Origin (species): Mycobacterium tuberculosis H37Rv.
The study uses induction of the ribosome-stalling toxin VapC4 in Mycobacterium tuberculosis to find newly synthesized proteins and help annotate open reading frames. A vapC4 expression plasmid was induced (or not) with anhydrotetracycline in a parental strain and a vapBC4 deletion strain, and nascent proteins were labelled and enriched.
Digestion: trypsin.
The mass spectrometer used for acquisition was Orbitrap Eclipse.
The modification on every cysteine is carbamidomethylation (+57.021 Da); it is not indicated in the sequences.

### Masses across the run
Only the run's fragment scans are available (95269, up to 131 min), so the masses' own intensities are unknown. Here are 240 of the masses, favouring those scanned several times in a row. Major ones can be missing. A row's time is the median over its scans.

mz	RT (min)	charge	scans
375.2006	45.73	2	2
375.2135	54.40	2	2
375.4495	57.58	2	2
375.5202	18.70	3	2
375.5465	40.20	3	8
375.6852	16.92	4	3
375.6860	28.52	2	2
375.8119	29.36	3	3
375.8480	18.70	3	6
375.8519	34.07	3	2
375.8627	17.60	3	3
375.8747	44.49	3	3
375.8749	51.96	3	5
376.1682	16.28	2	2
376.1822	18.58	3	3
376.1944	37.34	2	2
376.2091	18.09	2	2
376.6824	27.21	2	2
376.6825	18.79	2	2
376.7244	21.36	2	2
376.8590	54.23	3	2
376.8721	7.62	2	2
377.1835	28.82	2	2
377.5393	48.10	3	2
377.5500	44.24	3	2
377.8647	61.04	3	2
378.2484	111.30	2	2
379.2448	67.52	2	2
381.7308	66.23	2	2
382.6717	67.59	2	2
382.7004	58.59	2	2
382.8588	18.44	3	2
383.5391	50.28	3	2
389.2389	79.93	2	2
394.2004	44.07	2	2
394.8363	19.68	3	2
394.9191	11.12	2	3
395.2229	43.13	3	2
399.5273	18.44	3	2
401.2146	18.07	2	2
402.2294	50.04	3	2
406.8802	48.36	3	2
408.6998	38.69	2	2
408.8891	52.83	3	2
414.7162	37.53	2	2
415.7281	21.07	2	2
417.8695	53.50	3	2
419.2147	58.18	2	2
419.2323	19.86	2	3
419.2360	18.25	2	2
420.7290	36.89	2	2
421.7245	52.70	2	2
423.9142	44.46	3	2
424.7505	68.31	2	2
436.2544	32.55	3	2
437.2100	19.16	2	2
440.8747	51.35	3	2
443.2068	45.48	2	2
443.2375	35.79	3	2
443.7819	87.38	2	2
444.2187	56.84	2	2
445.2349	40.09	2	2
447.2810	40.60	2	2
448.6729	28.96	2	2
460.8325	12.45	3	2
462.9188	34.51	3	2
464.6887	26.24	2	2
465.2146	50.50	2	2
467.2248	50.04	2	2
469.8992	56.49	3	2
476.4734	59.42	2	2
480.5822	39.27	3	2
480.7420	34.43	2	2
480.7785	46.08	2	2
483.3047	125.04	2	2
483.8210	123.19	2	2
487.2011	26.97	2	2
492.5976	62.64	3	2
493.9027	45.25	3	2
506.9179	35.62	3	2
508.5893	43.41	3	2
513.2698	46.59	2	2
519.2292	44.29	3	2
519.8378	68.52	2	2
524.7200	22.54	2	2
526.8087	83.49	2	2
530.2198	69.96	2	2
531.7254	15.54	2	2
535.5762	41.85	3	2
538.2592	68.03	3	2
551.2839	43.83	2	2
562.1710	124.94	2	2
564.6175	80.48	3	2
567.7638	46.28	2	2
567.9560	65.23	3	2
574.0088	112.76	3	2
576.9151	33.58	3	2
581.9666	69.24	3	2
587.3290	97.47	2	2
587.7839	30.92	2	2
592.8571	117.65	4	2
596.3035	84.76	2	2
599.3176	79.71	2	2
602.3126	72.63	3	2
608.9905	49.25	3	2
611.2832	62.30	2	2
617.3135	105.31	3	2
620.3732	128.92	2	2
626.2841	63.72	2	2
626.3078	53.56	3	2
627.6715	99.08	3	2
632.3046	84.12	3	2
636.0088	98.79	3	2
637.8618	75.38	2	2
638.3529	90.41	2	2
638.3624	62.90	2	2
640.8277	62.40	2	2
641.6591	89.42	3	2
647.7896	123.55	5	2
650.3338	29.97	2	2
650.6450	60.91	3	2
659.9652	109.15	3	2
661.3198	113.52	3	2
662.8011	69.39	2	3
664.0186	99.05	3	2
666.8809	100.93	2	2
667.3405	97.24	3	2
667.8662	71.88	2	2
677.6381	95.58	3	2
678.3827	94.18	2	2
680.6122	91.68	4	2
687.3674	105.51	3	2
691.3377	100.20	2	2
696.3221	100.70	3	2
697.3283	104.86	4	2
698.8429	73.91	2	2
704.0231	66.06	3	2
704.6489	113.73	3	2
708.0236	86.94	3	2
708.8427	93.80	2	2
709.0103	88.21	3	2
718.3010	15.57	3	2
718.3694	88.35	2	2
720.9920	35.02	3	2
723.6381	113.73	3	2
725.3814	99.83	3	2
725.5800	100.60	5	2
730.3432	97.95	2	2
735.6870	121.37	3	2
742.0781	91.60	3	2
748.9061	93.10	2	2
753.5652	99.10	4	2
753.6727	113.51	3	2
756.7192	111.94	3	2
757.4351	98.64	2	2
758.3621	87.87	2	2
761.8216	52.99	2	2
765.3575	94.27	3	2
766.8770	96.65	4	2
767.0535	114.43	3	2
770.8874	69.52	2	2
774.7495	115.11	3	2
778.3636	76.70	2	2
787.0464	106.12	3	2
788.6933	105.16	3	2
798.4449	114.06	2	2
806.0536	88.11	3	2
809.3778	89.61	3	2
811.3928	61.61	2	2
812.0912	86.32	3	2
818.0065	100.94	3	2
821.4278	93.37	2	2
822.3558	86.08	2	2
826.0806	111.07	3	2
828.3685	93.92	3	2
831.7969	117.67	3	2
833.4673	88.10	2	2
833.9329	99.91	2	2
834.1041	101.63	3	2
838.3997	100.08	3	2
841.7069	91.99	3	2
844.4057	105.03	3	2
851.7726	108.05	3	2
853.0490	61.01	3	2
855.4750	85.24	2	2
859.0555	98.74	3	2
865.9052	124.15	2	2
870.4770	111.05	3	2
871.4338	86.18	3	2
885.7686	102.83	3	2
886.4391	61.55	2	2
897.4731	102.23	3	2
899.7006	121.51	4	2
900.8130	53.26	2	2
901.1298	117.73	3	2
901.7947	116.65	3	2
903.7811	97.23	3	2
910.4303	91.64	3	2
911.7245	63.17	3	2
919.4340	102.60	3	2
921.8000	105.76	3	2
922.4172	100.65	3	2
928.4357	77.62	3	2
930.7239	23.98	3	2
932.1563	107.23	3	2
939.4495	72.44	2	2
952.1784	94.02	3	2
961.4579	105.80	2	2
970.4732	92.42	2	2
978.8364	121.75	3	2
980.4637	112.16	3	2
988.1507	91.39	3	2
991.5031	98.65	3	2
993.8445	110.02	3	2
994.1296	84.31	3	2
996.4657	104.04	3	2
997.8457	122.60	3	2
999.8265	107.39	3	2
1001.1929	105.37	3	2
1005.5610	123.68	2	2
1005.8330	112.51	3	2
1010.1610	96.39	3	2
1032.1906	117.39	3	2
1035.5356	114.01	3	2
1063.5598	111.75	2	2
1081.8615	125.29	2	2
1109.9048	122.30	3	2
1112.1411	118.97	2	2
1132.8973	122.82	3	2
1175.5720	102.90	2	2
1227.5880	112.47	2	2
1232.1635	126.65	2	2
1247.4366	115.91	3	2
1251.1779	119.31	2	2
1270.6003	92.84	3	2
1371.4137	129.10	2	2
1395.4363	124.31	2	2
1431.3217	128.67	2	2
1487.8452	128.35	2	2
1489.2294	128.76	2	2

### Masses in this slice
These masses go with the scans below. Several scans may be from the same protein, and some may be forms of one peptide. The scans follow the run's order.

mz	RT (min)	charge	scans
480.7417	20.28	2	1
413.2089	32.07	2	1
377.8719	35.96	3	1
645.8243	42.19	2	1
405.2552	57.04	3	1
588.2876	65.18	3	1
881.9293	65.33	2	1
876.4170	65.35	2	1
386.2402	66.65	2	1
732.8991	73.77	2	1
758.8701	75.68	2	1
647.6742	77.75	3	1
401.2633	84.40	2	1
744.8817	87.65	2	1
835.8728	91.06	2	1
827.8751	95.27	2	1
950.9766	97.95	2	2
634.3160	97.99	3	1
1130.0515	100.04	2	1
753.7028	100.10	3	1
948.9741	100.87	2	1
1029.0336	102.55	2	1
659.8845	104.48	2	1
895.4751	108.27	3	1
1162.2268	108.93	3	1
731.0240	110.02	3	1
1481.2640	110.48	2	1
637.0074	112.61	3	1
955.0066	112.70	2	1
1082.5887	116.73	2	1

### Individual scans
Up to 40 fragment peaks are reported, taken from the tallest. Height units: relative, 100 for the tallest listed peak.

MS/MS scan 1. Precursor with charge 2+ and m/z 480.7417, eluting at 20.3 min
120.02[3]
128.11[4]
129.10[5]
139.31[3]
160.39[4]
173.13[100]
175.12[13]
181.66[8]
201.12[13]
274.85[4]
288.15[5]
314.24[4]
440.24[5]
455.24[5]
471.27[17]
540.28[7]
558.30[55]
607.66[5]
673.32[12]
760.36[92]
Best match: TVSDSPAQR
Conf.: 0.99
Source protein: Probable phosphatase Rv3661 (Rv3661, P9WGJ1)
Annotated peaks: y1+ 175.12, y4+ 471.27, y5+ 558.30, y6+ 673.32, y7+ 760.36, b2+ 201.12, b3+ 288.15, a2+ 173.13

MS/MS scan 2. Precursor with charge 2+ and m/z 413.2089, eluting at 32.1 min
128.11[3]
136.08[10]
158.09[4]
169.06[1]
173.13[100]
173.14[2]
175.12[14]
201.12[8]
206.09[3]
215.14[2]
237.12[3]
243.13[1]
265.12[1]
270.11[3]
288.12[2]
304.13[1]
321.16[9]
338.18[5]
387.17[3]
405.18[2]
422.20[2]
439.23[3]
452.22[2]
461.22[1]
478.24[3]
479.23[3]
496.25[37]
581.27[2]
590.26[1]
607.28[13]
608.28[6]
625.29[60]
Best match: SLEGTYR
Conf.: 0.99
Source protein: Conserved protein TB16.3 (TB16.3, O53519)
Annotated peaks: y1+ 175.12, y2+ 338.18, y3+ 439.23, y4+ 496.25, y5+ 625.29, b2+ 201.12, y1-NH3+ 158.09, y2-NH3+ 321.16, y3-NH3+ 422.20, y4-H2O+ 478.24, y4-NH3+ 479.23, y5-H2O+ 607.28, a2+ 173.13, int. LE-CO 215.14, int. TY-CO 237.12, int. LE 243.13, int. TY 265.12, int. EGT-H2O 270.11, int. EGT 288.12, immonium Y 136.08

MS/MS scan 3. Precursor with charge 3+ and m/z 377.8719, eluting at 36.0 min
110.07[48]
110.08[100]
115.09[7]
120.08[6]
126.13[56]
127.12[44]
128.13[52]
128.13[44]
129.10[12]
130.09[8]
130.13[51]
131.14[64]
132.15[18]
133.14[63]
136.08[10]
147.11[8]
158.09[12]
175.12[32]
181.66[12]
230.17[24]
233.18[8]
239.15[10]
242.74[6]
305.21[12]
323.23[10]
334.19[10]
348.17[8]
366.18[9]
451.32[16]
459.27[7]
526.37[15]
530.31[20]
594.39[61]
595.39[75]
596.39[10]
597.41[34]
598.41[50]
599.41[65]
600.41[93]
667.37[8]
Best match: HLDVHANGIR
Conf.: 0.90
Source protein: Possible epoxide hydrolase EphE (Epoxide hydratase) (Arene-oxide hydratase) (ephE, I6YCQ4)
Annotated peaks: y1+ 175.12, y4+ 459.27, y5+ 530.31, y6+ 667.37, y6++ 334.19, b3+ 366.18, y1-NH3+ 158.09, b3-H2O+ 348.17, immonium H 110.07

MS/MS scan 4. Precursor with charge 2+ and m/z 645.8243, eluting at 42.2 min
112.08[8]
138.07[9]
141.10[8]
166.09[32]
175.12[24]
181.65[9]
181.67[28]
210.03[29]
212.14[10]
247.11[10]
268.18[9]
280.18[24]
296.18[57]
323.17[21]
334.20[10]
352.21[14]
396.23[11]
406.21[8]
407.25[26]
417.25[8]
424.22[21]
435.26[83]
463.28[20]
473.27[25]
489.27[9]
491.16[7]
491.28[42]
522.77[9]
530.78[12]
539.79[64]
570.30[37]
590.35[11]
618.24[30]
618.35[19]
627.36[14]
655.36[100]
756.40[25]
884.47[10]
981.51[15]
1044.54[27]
Best match: [Gln->pyro-Glu]-QTPPQTPGGTAPR
Conf.: 0.99
Source protein: Probable phosphatase Rv3661 (Rv3661, P9WGJ1)
Annotated peaks: y1+ 175.12, y7+ 655.36, y8+ 756.40, y9+ 884.47, y10+ 981.51, y11++ 539.79, y11-H2O++ 530.78, int. PPQ 323.17, int. TPPQ 424.22

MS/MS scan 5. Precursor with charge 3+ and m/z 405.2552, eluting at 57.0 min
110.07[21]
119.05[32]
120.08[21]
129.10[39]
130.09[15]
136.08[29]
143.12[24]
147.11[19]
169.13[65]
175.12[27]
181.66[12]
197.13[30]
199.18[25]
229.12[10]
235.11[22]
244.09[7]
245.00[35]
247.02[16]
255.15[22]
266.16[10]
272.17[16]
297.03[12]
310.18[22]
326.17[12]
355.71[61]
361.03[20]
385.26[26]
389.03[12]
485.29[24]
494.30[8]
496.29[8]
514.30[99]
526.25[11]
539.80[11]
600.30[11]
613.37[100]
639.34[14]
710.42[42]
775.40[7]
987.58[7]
Best match: LIDGALKDLKK
Conf.: 0.60
Also possible: another sequence or form [0.40]
Source protein: Conserved protein TB16.3 (TB16.3, O53519), if the peptide is right
Annotated peaks: y1+ 147.11, y9+ 987.58, y9++ 494.30, y1-H2O+ 129.10, y1-NH3+ 130.09, y9-H2O++ 485.29, a2+ 199.18
Probable second peptide in the scan: VPVEIPR/2 at m/z 405.25, with y1+ 175.12, b2+ 197.13, y2+ 272.17, y3+ 385.26, y4+ 514.30, y5+ 613.37, y6+ 710.42

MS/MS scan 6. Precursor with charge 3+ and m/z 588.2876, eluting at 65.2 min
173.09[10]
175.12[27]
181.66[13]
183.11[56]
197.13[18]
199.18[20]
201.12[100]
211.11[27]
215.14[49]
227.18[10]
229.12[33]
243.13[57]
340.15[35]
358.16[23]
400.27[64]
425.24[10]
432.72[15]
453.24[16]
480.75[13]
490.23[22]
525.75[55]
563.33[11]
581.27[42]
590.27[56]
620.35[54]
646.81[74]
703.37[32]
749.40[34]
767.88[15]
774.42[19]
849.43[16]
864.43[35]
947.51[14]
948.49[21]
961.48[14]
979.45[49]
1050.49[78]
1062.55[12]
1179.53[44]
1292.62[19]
Best match: EVEILEADDEGYPKR
Conf.: 0.99
Source protein: Conserved protein TB16.3 (TB16.3, O53519)
Annotated peaks: y1+ 175.12, y3+ 400.27, y4+ 563.33, y5+ 620.35, y6+ 749.40, y7+ 864.43, y7++ 432.72, y8+ 979.45, y8++ 490.23, y9+ 1050.49, y9++ 525.75, y10+ 1179.53, y10++ 590.27, y11+ 1292.62, y11++ 646.81, y13++ 767.88, b2+ 229.12, b3+ 358.16, y10-H2O++ 581.27, b2-H2O+ 211.11, b3-H2O+ 340.15, b4-H2O+ 453.24, a2+ 201.12, int. IL-CO 199.18, int. EI-CO 215.14, int. IL 227.18, int. EI 243.13

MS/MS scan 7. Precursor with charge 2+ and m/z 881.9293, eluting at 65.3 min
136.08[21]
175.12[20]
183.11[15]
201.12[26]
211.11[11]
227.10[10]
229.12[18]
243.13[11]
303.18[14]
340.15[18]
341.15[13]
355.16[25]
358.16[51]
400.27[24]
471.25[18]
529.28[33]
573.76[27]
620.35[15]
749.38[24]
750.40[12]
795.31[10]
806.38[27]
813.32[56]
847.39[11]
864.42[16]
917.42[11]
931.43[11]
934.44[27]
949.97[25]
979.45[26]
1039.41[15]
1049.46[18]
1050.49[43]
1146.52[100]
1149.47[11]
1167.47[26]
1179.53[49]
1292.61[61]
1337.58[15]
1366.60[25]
The same neutral mass as scan 6, at another charge and at about the same time. Shared peaks include that scan's y1+, y3+, y5+, y7+, y8+, y9+, y10+ and y11+.
Best match: EVEILEADDEGYPKR
Conf.: 0.99
Source protein: Conserved protein TB16.3 (TB16.3, O53519)
Annotated peaks: y1+ 175.12, y3+ 400.27, y5+ 620.35, y7+ 864.42, y8+ 979.45, y9+ 1050.49, y10+ 1179.53, y11+ 1292.61, b2+ 229.12, b3+ 358.16, b4+ 471.25, y7-NH3+ 847.39, b2-H2O+ 211.11, b3-H2O+ 340.15, a2+ 201.12, int. EI 243.13, immonium Y 136.08
Probable second peptide in the scan: HPDQGDYPEQIGYPDQGGYPEQR/3 at m/z 882.72, with y2+ 303.18, y4+ 529.28, y7+ 806.38, b7+ 813.32, y8+ 934.44, b9+ 1039.41, y9+ 1049.46, y10+ 1146.52, b10+ 1167.47, b12+ 1337.58, y12+ 1366.60

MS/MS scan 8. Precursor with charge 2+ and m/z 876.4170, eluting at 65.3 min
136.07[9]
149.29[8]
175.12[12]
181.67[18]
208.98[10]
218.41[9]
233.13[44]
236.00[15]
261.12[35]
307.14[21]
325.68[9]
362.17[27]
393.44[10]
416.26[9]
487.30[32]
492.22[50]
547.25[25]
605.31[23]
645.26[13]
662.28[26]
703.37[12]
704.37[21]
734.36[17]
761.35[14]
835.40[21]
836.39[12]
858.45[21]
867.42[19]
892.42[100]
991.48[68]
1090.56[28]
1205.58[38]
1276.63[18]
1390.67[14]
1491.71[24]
Best match: PYTNADVVGTEIGGACK
Conf.: 0.99
Source protein: Glycerol-3-phosphate dehydrogenase [NAD(P)+] 2 (gpsA2, P9WN77)
Annotated peaks: y2+ 307.14, y5+ 492.22, y6+ 605.31, y8+ 835.40, y9+ 892.42, y10+ 991.48, y11+ 1090.56, y12+ 1205.58, y13+ 1276.63, y14+ 1390.67, y15+ 1491.71, b2+ 261.12, b3+ 362.17, b5+ 547.25, b6+ 662.28, b7+ 761.35, b6-NH3+ 645.26, a2+ 233.13, parent-H2O++ 867.42, immonium Y 136.07

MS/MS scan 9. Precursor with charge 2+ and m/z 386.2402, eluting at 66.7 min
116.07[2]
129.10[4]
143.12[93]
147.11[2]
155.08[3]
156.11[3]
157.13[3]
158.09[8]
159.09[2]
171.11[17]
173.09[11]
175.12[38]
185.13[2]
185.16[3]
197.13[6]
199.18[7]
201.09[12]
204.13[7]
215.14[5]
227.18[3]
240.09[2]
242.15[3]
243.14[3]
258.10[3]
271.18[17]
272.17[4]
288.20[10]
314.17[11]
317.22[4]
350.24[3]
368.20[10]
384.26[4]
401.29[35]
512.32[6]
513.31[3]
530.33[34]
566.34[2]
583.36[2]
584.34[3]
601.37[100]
Best match: GLAEIIR
Conf.: 0.99
Source protein: Glycerol-3-phosphate dehydrogenase [NAD(P)+] 2 (gpsA2, P9WN77)
Annotated peaks: y1+ 175.12, y2+ 288.20, y3+ 401.29, y4+ 530.33, y5+ 601.37, b2+ 171.11, b3+ 242.15, y1-NH3+ 158.09, y2-NH3+ 271.18, y3-NH3+ 384.26, y4-H2O+ 512.32, y5-H2O+ 583.36, y5-NH3+ 584.34, a2+ 143.12, int. LA-CO 157.13, int. AE-CO 173.09, int. LA 185.13, int. II-CO 199.18, int. AE 201.09, int. EI-CO 215.14, int. II 227.18, int. EI 243.14, int. LAE 314.17

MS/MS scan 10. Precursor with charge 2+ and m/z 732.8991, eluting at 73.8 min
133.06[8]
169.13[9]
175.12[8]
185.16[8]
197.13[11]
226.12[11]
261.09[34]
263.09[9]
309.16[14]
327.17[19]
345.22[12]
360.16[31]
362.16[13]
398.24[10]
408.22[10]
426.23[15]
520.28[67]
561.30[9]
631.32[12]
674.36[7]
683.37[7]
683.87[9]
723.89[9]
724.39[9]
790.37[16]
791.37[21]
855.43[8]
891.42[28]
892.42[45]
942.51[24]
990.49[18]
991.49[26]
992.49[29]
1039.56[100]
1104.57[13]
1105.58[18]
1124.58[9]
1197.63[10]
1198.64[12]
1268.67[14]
Best match: VPAGTPPITPEMVR
Conf.: 0.99
Source protein: Putative antitoxin VapB38 (vapB38, P9WJ25)
Annotated peaks: y1+ 175.12, y5+ 631.32, y8+ 942.51, y9+ 1039.56, y9++ 520.28, y11+ 1197.63, y12+ 1268.67, y13++ 683.37, b2+ 197.13, b5+ 426.23, y13-H2O++ 674.36, b5-H2O+ 408.22, a2+ 169.13, a5+ 398.24, parent-H2O++ 723.89, parent-NH3++ 724.39, int. PAG 226.12, int. PAGT 327.17, y13++ M+1 683.87, y11+ M+1 1198.64
Probable second peptide in the scan: MEVLVTGGDTDLGR/2 at m/z 731.87, with b2+ 261.09, y3+ 345.22, b3+ 360.16, y5+ 561.30, y8+ 790.37, y9+ 891.42, y10+ 990.49

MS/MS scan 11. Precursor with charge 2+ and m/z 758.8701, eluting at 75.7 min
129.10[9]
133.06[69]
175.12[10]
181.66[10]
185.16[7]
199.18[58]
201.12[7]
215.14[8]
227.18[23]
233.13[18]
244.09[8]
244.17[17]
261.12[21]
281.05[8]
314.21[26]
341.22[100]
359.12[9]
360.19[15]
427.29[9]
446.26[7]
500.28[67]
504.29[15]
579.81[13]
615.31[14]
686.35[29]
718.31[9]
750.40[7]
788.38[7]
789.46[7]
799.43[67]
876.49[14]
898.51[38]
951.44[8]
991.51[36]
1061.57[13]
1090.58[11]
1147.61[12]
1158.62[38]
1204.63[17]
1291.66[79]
Best match: GDADPYVLADPVER
Conf.: 0.99
Source protein: Possible epoxide hydrolase EphE (Epoxide hydratase) (Arene-oxide hydratase) (ephE, I6YCQ4)
Annotated peaks: y1+ 175.12, y4+ 500.28, y5+ 615.31, y6+ 686.35, y7+ 799.43, y8+ 898.51, y9+ 1061.57, y10+ 1158.62, y10++ 579.81, b3+ 244.09, b4+ 359.12, b7+ 718.31, int. PYV 360.19
Probable second peptide in the scan: ILSGGVDSTALYPPK/2 at m/z 759.41, with b2+ 227.18, y2+ 244.17, b3+ 314.21, y3+ 341.22, y4+ 504.29, y8+ 876.49, y9+ 991.51, y10+ 1090.58, y11+ 1147.61, y12+ 1204.63, y13+ 1291.66

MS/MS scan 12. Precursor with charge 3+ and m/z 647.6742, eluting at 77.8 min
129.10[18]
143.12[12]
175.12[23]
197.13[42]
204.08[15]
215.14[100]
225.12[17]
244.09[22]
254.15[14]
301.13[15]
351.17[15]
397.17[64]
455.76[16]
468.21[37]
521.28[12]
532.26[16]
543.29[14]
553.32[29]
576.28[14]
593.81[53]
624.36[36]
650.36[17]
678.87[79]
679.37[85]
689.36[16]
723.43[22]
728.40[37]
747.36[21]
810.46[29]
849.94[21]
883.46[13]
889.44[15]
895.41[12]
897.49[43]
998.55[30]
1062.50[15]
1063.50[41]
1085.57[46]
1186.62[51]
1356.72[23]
Best match: EIGDAVGLTSTSSVAHQLR
Conf.: 0.99
Source protein: LexA repressor (lexA, P9WHR7)
Annotated peaks: y1+ 175.12, y4+ 553.32, y5+ 624.36, y6+ 723.43, y7+ 810.46, y8+ 897.49, y9+ 998.55, y10+ 1085.57, y10++ 543.29, y11+ 1186.62, y11++ 593.81, y12++ 650.36, y13+ 1356.72, y13++ 678.87, y14++ 728.40, y17++ 849.94, b2-H2O+ 225.12, b4-H2O+ 397.17, b5-H2O+ 468.21, a2+ 215.14, int. GDA 244.09, y13++ M+1 679.37

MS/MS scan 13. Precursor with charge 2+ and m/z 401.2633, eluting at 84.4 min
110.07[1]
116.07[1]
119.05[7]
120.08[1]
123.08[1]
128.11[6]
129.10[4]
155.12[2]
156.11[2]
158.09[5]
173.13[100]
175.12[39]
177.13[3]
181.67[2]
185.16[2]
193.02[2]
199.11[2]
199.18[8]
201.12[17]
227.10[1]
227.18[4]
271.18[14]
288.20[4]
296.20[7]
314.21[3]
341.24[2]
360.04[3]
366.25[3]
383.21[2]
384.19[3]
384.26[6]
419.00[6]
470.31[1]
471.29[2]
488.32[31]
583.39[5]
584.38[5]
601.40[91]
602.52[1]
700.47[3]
Best match: TVLSLLR
Conf.: 0.99
Source protein: Uncharacterized response regulatory protein Rv3143 (Rv3143, P9WGL7)
Annotated peaks: y1+ 175.12, y2+ 288.20, y4+ 488.32, y5+ 601.40, y6+ 700.47, b2+ 201.12, b3+ 314.21, y1-NH3+ 158.09, y2-NH3+ 271.18, y3-NH3+ 384.26, y4-H2O+ 470.31, y4-NH3+ 471.29, y5-H2O+ 583.39, y5-NH3+ 584.38, b3-H2O+ 296.20, a2+ 173.13, int. LL-CO 199.18, int. LL 227.18

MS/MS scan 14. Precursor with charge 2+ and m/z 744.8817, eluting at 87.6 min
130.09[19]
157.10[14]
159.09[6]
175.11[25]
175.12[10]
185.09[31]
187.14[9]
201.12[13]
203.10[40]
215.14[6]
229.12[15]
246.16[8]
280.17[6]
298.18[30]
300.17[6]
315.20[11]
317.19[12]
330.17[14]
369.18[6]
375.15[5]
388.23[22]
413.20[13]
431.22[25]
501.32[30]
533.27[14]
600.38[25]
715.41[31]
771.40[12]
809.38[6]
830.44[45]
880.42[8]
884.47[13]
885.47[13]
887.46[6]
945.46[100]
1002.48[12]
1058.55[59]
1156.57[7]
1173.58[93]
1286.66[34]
Best match: TTLDLDDDVIAAAR
Conf.: 0.99
Source protein: Putative antitoxin VapB38 (vapB38, P9WJ25)
Annotated peaks: y1+ 175.12, y2+ 246.16, y3+ 317.19, y4+ 388.23, y5+ 501.32, y6+ 600.38, y7+ 715.41, y8+ 830.44, y9+ 945.46, y10+ 1058.55, y11+ 1173.58, y12+ 1286.66, b2+ 203.10, b4+ 431.22, b2-H2O+ 185.09, b3-H2O+ 298.18, b4-H2O+ 413.20, a2+ 175.11, int. TL-CO 187.14, int. LD-CO 201.12, int. TL 215.14, int. LD 229.12, int. TLD 330.17

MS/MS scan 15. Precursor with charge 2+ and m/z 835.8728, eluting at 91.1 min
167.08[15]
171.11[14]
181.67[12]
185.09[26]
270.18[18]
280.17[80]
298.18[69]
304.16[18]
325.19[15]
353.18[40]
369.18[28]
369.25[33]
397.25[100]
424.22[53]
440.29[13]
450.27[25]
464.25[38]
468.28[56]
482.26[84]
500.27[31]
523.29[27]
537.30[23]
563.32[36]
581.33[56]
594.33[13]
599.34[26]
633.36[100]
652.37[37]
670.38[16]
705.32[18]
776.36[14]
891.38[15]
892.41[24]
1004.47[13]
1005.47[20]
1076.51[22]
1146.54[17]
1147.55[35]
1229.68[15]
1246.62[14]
Best match: DTLIM[Oxidation]SYEWPEDR
Conf.: 0.60
Also possible: another sequence or form [0.40]
Source protein: Conserved protein TB16.3 (TB16.3, O53519), if the peptide is right
Annotated peaks: no ion series assigned

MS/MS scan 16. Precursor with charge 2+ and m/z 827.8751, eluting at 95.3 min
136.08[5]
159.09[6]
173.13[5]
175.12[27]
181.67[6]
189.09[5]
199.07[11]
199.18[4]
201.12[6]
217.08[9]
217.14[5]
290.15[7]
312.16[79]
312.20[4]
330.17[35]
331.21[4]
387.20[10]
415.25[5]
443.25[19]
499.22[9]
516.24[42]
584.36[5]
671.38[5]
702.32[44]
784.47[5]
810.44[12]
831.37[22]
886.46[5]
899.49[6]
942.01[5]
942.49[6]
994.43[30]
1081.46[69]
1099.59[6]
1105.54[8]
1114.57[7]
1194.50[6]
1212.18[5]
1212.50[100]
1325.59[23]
Best match: DTLIMSYEWPEDR
Conf.: 0.99
Source protein: Conserved protein TB16.3 (TB16.3, O53519)
Annotated peaks: y1+ 175.12, y2+ 290.15, y4+ 516.24, y5+ 702.32, y6+ 831.37, y7+ 994.43, y8+ 1081.46, y9+ 1212.50, y10+ 1325.59, b2+ 217.08, b3+ 330.17, b4+ 443.25, y4-NH3+ 499.22, y9-H2O+ 1194.50, b2-H2O+ 199.07, b3-H2O+ 312.16, a2+ 189.09, immonium Y 136.08, immonium W 159.09

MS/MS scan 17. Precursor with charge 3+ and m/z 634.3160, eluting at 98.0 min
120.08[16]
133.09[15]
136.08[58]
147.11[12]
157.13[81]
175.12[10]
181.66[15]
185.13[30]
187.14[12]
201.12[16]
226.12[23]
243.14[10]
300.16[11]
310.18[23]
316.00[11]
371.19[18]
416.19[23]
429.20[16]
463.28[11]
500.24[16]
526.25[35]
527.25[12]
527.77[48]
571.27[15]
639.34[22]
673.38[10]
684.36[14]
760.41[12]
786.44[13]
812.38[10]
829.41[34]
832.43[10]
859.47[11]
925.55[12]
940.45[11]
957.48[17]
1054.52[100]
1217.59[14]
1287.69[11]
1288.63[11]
Best match: AIADIEAYPQW[Trp->Kynurenin]ISEYK
Conf.: 0.90
Source protein: Conserved protein TB16.3 (TB16.3, O53519)
Annotated peaks: y1+ 147.11, y2+ 310.18, y4+ 526.25, y5+ 639.34, y6+ 829.41, y7+ 957.48, y8+ 1054.52, y8++ 527.77, y9+ 1217.59, y10+ 1288.63, b2+ 185.13, b4+ 371.19, b7+ 684.36, y6-NH3+ 812.38, y7-NH3+ 940.45, a2+ 157.13, int. IS 201.12, int. PQ 226.12, int. IE 243.14, int. IAD 300.16, int. PQW[Trp->Kynurenin] 416.19, int. ADIE 429.20, immonium Y 136.08

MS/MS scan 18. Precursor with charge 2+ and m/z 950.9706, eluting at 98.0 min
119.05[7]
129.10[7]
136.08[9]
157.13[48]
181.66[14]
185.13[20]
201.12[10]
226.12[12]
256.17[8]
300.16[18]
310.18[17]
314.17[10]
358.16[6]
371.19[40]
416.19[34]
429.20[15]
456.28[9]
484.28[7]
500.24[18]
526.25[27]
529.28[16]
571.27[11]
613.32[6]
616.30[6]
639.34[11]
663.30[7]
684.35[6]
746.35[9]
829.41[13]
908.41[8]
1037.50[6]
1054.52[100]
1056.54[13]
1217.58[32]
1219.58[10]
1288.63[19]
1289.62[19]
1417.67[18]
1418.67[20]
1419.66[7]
Same neutral mass as scan 17, in a different charge state and at about the same time. Recurring here: that scan's b7+, y2+, y4+, y5+, y6+, y8+, y9+ and y10+.
Best match: AIADIEAYPQW[Trp->Kynurenin]ISEYK
Conf.: 0.90
Source protein: Conserved protein TB16.3 (TB16.3, O53519)
Annotated peaks: y2+ 310.18, y4+ 526.25, y5+ 639.34, y6+ 829.41, y8+ 1054.52, y9+ 1217.58, y10+ 1288.63, y11+ 1417.67, b2+ 185.13, b3+ 256.17, b4+ 371.19, b5+ 484.28, b6+ 613.32, b7+ 684.35, y1-H2O+ 129.10, y8-NH3+ 1037.50, a2+ 157.13, a5+ 456.28, int. IS 201.12, int. PQ 226.12, int. IAD 300.16, int. IEA 314.17, int. DIE 358.16, int. PQW[Trp->Kynurenin] 416.19, int. ADIE 429.20, int. PQW[Trp->Kynurenin]I 529.28, immonium Y 136.08, y11+ M+1 1418.67

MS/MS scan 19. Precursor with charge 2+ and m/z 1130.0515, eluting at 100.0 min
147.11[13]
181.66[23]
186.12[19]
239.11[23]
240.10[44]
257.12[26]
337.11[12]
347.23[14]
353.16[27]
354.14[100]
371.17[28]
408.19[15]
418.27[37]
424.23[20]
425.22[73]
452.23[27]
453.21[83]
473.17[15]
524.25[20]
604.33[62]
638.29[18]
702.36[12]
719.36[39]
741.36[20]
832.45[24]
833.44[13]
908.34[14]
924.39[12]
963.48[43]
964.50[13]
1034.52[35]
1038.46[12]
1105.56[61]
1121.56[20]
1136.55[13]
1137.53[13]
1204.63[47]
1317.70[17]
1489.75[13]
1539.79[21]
Best match: QQNVADNGDIVAAMIDGEATVK
Conf.: 0.99
Source protein: LexA repressor (lexA, P9WHR7)
Annotated peaks: y1+ 147.11, y3+ 347.23, y4+ 418.27, y6+ 604.33, y7+ 719.36, y8+ 832.45, y9+ 963.48, y10+ 1034.52, y11+ 1105.56, y12+ 1204.63, y13+ 1317.70, y15+ 1489.75, b2+ 257.12, b3+ 371.17, b2-H2O+ 239.11, b2-NH3+ 240.10, b3-H2O+ 353.16, b3-NH3+ 354.14, b4-H2O+ 452.23, b4-NH3+ 453.21, b5-NH3+ 524.25, b6-H2O+ 638.29, b9-H2O+ 924.39, b11-NH3+ 1137.53

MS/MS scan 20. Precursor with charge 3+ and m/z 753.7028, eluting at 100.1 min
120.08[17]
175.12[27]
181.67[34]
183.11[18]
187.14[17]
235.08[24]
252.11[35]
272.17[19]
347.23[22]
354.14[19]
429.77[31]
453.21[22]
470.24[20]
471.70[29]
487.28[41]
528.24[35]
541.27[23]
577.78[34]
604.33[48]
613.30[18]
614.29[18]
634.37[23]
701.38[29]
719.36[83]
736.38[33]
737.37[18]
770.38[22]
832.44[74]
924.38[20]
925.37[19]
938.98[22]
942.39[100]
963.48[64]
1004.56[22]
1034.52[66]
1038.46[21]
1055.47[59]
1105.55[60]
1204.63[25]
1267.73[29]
Same neutral mass as scan 19, at another charge and at about the same time. The peaks in common include scan 19's y3+, y6+, y7+, y8+, y9+, y10+, y11+ and y12+.
Best match: QQNVADNGDIVAAMIDGEATVK
Conf.: 0.99
Source protein: LexA repressor (lexA, P9WHR7)
Annotated peaks: y3+ 347.23, y6+ 604.33, y7+ 719.36, y8+ 832.44, y9+ 963.48, y10+ 1034.52, y11+ 1105.55, y12+ 1204.63, b4+ 470.24, b5+ 541.27, b9+ 942.39, b10+ 1055.47, y15-H2O++ 736.38, b3-NH3+ 354.14, b4-NH3+ 453.21, b9-H2O+ 924.38

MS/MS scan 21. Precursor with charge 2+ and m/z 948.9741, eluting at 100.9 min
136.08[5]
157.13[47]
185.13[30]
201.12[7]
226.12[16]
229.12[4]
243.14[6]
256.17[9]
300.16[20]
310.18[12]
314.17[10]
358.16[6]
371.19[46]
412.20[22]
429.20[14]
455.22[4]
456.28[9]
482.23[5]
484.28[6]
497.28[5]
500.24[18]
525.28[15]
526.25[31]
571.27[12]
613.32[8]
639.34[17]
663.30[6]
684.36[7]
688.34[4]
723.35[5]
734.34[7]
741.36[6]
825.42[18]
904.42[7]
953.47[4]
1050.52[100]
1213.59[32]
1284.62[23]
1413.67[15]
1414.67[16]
Against scan 17, the neutral mass is about 3.99 Da lighter. The peaks in common include that scan's b2+, b4+, b7+, y2+, y4+ and y5+. Shifted by that mass: scan 17's y6+ to 825.42, y7+ to 953.47, y8+ to 1050.52, y9+ to 1213.59, y10+ to 1284.62.
Best match: AIADIEAYPQWISEYK
Conf.: 0.99
Source protein: Conserved protein TB16.3 (TB16.3, O53519)
Annotated peaks: y2+ 310.18, y4+ 526.25, y5+ 639.34, y6+ 825.42, y7+ 953.47, y8+ 1050.52, y9+ 1213.59, y10+ 1284.62, y11+ 1413.67, b2+ 185.13, b3+ 256.17, b4+ 371.19, b5+ 484.28, b6+ 613.32, b7+ 684.36, a2+ 157.13, a5+ 456.28, int. IS 201.12, int. PQ 226.12, int. DI 229.12, int. IE 243.14, int. IAD 300.16, int. IEA 314.17, int. DIE 358.16, int. PQW 412.20, int. ADIE 429.20, int. PQWI 525.28, int. PQWISE 741.36, immonium Y 136.08, y11+ M+1 1414.67

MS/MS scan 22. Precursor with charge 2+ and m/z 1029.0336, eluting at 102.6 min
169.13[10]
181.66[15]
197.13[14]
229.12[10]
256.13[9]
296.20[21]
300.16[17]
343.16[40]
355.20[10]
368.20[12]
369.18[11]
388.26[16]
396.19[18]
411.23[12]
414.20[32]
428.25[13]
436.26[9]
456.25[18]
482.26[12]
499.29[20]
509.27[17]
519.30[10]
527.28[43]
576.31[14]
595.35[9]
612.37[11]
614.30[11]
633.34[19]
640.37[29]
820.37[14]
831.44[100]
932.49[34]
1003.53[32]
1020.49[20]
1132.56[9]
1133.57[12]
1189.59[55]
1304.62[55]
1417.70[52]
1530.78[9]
Best match: GGIDLAILDGEATPTGGMGIAK
Conf.: 0.99
Source protein: Uncharacterized response regulatory protein Rv3143 (Rv3143, P9WGL7)
Annotated peaks: y4+ 388.26, y5+ 519.30, y7+ 633.34, y9+ 831.44, y10+ 932.49, y11+ 1003.53, y12+ 1132.56, y13+ 1189.59, y14+ 1304.62, y15+ 1417.70, y16+ 1530.78, b4+ 343.16, b5+ 456.25, b6+ 527.28, b7+ 640.37, b6-H2O+ 509.27, a5+ 428.25, a6+ 499.29, a7+ 612.37, int. ID 229.12, int. DLA 300.16
Probable second peptide in the scan: SAPVVVLEQLSIDESDQVK/2 at m/z 1028.54, with b3+ 256.13, b4+ 355.20, y7+ 820.37, y9+ 1020.49, y10+ 1133.57

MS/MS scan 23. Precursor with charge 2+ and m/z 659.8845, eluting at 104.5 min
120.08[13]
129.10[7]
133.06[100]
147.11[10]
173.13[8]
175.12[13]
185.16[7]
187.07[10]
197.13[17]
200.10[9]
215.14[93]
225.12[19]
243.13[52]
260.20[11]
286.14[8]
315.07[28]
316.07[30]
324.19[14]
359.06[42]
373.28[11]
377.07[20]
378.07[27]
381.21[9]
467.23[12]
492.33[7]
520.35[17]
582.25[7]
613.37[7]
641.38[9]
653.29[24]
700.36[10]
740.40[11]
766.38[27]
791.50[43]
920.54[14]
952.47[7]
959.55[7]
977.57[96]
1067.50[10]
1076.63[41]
Best match: ELVGEGTLFLLK
Conf.: 0.99
Source protein: LexA repressor (lexA, P9WHR7)
Annotated peaks: y1+ 147.11, y2+ 260.20, y3+ 373.28, y4+ 520.35, y7+ 791.50, y8+ 920.54, y9+ 977.57, y10+ 1076.63, b2+ 243.13, y1-H2O+ 129.10, y9-H2O+ 959.55, b2-H2O+ 225.12, b3-H2O+ 324.19, b4-H2O+ 381.21, a2+ 215.14, int. GE 187.07, int. VGE 286.14, immonium F 120.08

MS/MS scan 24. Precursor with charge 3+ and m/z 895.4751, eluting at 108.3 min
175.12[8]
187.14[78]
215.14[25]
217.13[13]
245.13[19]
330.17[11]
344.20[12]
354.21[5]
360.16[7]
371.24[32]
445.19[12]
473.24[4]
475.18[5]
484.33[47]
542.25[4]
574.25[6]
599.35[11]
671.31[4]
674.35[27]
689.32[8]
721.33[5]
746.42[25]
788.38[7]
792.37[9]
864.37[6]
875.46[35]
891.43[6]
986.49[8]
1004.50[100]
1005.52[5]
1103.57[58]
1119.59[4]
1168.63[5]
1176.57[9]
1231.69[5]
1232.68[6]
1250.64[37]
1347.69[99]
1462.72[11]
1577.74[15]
Best match: LGTALGANGATLAGLAGVGDLVATCTSPR
Conf.: 0.90
Source protein: Glycerol-3-phosphate dehydrogenase [NAD(P)+] 2 (gpsA2, P9WN77)
Annotated peaks: y1+ 175.12, y6+ 721.33, y7+ 792.37, y8+ 891.43, y9+ 1004.50, y11+ 1176.57, b14+ 1168.63
Probable second peptide in the scan: TLDDPFVEEFDLPVR/2 at m/z 896.45, with b2+ 215.14, b3+ 330.17, y3+ 371.24, b4+ 445.19, y4+ 484.33, y5+ 599.35, b6+ 689.32, y6+ 746.42, b7+ 788.38, y7+ 875.46, y9+ 1103.57, y10+ 1250.64, y11+ 1347.69, y12+ 1462.72, y13+ 1577.74

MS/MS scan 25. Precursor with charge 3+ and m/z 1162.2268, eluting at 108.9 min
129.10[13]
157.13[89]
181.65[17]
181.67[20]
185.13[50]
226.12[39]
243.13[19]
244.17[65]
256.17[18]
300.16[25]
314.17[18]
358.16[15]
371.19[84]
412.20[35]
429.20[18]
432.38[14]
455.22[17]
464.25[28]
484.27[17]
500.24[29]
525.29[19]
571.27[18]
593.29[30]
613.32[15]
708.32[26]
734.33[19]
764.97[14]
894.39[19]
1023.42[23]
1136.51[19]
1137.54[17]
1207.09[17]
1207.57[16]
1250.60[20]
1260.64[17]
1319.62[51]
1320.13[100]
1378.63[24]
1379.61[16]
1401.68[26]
Compared with scan 21, the neutral mass is about 1587.72 Da heavier. The peaks in common include scan 21's b2+, b3+, b4+, b5+ and b6+.
Best match: AIADIEAYPQWISEYKEVEILEADDEGYPK
Conf.: 0.99
Source protein: Conserved protein TB16.3 (TB16.3, O53519)
Annotated peaks: y2+ 244.17, y4+ 464.25, y5+ 593.29, y6+ 708.32, y8+ 894.39, y9+ 1023.42, y10+ 1136.51, y12+ 1378.63, y20++ 1207.09, y22++ 1319.62, b2+ 185.13, b3+ 256.17, b4+ 371.19, b5+ 484.27, b6+ 613.32, y1-H2O+ 129.10, a2+ 157.13, int. PQ 226.12, int. IE 243.13, int. IAD 300.16, int. IEA 314.17, int. DIE 358.16, int. PQW 412.20, int. ADIE 429.20, y22++ M+1 1320.13

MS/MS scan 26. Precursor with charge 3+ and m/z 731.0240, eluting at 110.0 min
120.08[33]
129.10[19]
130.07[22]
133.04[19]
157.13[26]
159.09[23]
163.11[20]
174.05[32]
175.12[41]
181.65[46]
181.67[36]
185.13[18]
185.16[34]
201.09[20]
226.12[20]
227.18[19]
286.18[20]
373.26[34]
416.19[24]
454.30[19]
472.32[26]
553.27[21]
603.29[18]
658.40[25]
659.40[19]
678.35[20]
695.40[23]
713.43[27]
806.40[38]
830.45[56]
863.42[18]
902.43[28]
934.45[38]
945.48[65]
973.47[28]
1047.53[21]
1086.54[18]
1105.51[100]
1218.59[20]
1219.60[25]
Best match: VIGDSMVEAAICDGDWVVVR
Conf.: 0.99
Source protein: LexA repressor (lexA, P9WHR7)
Annotated peaks: y1+ 175.12, y3+ 373.26, y4+ 472.32, y5+ 658.40, y7+ 830.45, y8+ 945.48, y9+ 1105.51, y9++ 553.27, y10+ 1218.59, b6+ 603.29, b9+ 902.43, b10+ 973.47, b11+ 1086.54, a2+ 185.16, int. AI-CO 157.13, int. AI 185.13, int. EA 201.09, immonium C(cam) 133.04, immonium W 159.09, y10+ M+1 1219.60

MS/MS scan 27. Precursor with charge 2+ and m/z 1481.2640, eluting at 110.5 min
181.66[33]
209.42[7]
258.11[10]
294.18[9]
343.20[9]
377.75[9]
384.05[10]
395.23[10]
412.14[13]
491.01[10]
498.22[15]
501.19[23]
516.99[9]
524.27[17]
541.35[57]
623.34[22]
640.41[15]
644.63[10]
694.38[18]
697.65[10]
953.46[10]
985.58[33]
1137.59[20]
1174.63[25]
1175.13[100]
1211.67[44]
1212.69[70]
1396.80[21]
Best match: GADDAALPPVTEVAGSDALPEPTFVPVLGR
Conf.: 0.60
Also possible: another sequence or form [0.40]
Source protein: LexA repressor (lexA, P9WHR7), if the peptide is right
Annotated peaks: y5+ 541.35, y6+ 640.41, y9+ 985.58, y11+ 1211.67, y23++ 1174.63, b6+ 501.19, b5-H2O+ 412.14, int. DAA 258.11, int. PPV 294.18, int. PPVTE 524.27, int. PPVTEV 623.34

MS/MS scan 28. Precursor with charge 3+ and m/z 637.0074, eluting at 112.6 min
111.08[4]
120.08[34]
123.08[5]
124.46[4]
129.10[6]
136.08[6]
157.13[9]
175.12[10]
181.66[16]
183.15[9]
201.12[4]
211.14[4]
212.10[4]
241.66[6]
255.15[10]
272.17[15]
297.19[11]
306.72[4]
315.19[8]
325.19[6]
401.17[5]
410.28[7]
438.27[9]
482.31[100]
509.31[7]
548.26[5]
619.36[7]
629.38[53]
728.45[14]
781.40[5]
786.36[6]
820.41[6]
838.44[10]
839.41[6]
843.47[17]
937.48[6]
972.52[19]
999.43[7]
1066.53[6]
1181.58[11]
Best match: GGPILAEEAVEDVFPLPR
Conf.: 0.99
Source protein: LexA repressor (lexA, P9WHR7)
Annotated peaks: y1+ 175.12, y2+ 272.17, y4+ 482.31, y4++ 241.66, y5+ 629.38, y5++ 315.19, y6+ 728.45, y7+ 843.47, y8+ 972.52, b3+ 212.10, b4+ 325.19, b5+ 438.27, b6+ 509.31, b9+ 838.44, b11+ 1066.53, b12+ 1181.58, y2-NH3+ 255.15, b9-H2O+ 820.41, a4+ 297.19, a5+ 410.28, int. PI-CO 183.15, int. PI 211.14, int. AEEA 401.17, immonium F 120.08

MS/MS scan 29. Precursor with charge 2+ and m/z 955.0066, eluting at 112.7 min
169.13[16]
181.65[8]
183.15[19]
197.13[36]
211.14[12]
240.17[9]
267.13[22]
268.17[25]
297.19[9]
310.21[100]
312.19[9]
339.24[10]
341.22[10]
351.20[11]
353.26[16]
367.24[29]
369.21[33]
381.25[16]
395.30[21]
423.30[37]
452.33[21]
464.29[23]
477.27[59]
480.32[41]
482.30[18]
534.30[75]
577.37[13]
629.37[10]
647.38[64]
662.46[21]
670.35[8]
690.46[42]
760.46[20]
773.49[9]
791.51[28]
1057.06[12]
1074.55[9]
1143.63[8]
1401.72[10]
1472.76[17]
Best match: GGPILAEEAVEDVFPLPR
Conf.: 0.60
Also possible: another sequence or form [0.40]
Source protein: LexA repressor (lexA, P9WHR7), if the peptide is right
Annotated peaks: y4+ 482.30, y5+ 629.37

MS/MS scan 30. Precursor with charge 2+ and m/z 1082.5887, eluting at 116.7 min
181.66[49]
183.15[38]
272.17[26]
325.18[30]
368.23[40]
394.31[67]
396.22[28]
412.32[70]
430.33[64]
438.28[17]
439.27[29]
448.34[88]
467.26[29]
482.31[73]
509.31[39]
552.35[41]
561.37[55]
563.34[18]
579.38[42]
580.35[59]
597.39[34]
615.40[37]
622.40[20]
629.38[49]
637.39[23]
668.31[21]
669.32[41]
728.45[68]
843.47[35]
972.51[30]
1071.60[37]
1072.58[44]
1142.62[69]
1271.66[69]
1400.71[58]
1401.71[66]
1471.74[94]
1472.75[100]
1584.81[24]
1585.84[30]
Compared with scan 28, this peptide measures about 255.16 Da heavier. The peaks in common include that scan's y2+, y4+, y5+, y6+, y7+ and y8+. Shifted by that mass: that scan's b3+ to 467.26 (b6+ here), b4+ to 580.35 (b7+ here).
Best match: IAAGGPILAEEAVEDVFPLPR
Conf.: 0.99
Source protein: LexA repressor (lexA, P9WHR7)
Annotated peaks: y2+ 272.17, y4+ 482.31, y5+ 629.38, y6+ 728.45, y7+ 843.47, y8+ 972.51, y9+ 1071.60, y10+ 1142.62, y11+ 1271.66, y12+ 1400.71, y13+ 1471.74, y14+ 1584.81, b6+ 467.26, b7+ 580.35, y3-NH3+ 368.23, a6+ 439.27, a7+ 552.35, int. GGPI 325.18, y12+ M+1 1401.71, y13+ M+1 1472.75

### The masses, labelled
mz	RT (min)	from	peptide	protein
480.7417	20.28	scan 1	TVSDSPAQR	Rv3661
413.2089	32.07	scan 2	SLEGTYR	TB16.3
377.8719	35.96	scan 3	HLDVHANGIR	ephE
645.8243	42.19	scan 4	[Gln->pyro-Glu]-QTPPQTPGGTAPR	Rv3661
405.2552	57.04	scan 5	LIDGALKDLKK (uncertain)	TB16.3, if the peptide is right
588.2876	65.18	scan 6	EVEILEADDEGYPKR	TB16.3
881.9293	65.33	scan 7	EVEILEADDEGYPKR	TB16.3
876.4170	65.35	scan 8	PYTNADVVGTEIGGACK	gpsA2
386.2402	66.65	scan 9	GLAEIIR	gpsA2
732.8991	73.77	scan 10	VPAGTPPITPEMVR	vapB38
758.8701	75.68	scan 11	GDADPYVLADPVER	ephE
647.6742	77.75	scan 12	EIGDAVGLTSTSSVAHQLR	lexA
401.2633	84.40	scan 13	TVLSLLR	Rv3143
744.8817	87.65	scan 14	TTLDLDDDVIAAAR	vapB38
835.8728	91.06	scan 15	DTLIM[Oxidation]SYEWPEDR (uncertain)	TB16.3, if the peptide is right
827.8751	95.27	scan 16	DTLIMSYEWPEDR	TB16.3
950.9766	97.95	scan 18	AIADIEAYPQW[Trp->Kynurenin]ISEYK	TB16.3
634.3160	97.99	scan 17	AIADIEAYPQW[Trp->Kynurenin]ISEYK	TB16.3
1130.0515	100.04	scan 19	QQNVADNGDIVAAMIDGEATVK	lexA
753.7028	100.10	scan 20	QQNVADNGDIVAAMIDGEATVK	lexA
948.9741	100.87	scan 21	AIADIEAYPQWISEYK	TB16.3
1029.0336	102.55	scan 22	GGIDLAILDGEATPTGGMGIAK	Rv3143
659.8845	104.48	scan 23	ELVGEGTLFLLK	lexA
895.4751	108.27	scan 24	LGTALGANGATLAGLAGVGDLVATCTSPR	gpsA2
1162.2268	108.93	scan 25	AIADIEAYPQWISEYKEVEILEADDEGYPK	TB16.3
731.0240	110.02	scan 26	VIGDSMVEAAICDGDWVVVR	lexA
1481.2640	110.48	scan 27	GADDAALPPVTEVAGSDALPEPTFVPVLGR (uncertain)	lexA, if the peptide is right
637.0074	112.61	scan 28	GGPILAEEAVEDVFPLPR	lexA
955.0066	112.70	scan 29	GGPILAEEAVEDVFPLPR (uncertain)	lexA, if the peptide is right
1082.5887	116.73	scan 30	IAAGGPILAEEAVEDVFPLPR	lexA

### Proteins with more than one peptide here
- Scans 1 and 4: 2 peptides of Probable phosphatase Rv3661 (Rv3661, P9WGJ1). These scans cover residues 2-23 of its 287 residues.
- Scans 2, 6, 7, 16, 17, 18, 21 and 25: 5 peptides of Conserved protein TB16.3 (TB16.3, O53519). These scans cover residues 21-51, 63-75 and 90-96 of its 144 residues. Scans 5 and 15 may belong here too.
- Scans 3 and 11: 2 peptides of Possible epoxide hydrolase EphE (Epoxide hydratase) (Arene-oxide hydratase) (ephE, I6YCQ4). These scans cover residues 17-26 and 271-284 of its 327 residues.
- Scans 8, 9 and 24: 3 peptides of Glycerol-3-phosphate dehydrogenase [NAD(P)+] 2 (gpsA2, P9WN77). These scans cover residues 179-195 and 222-257 of its 334 residues.
- Scans 10 and 14: 2 peptides of Putative antitoxin VapB38 (vapB38, P9WJ25). These scans cover residues 3-16 and 54-67 of its 73 residues.
- Scans 12, 19, 20, 23, 26, 28 and 30: 6 peptides of LexA repressor (lexA, P9WHR7). These scans cover residues 53-71 and 123-197 of its 236 residues. Scans 27 and 29 may belong here too.
- Scans 13 and 22: 2 peptides of Uncharacterized response regulatory protein Rv3143 (Rv3143, P9WGL7). These scans cover residues 56-77 and 123-129 of its 133 residues.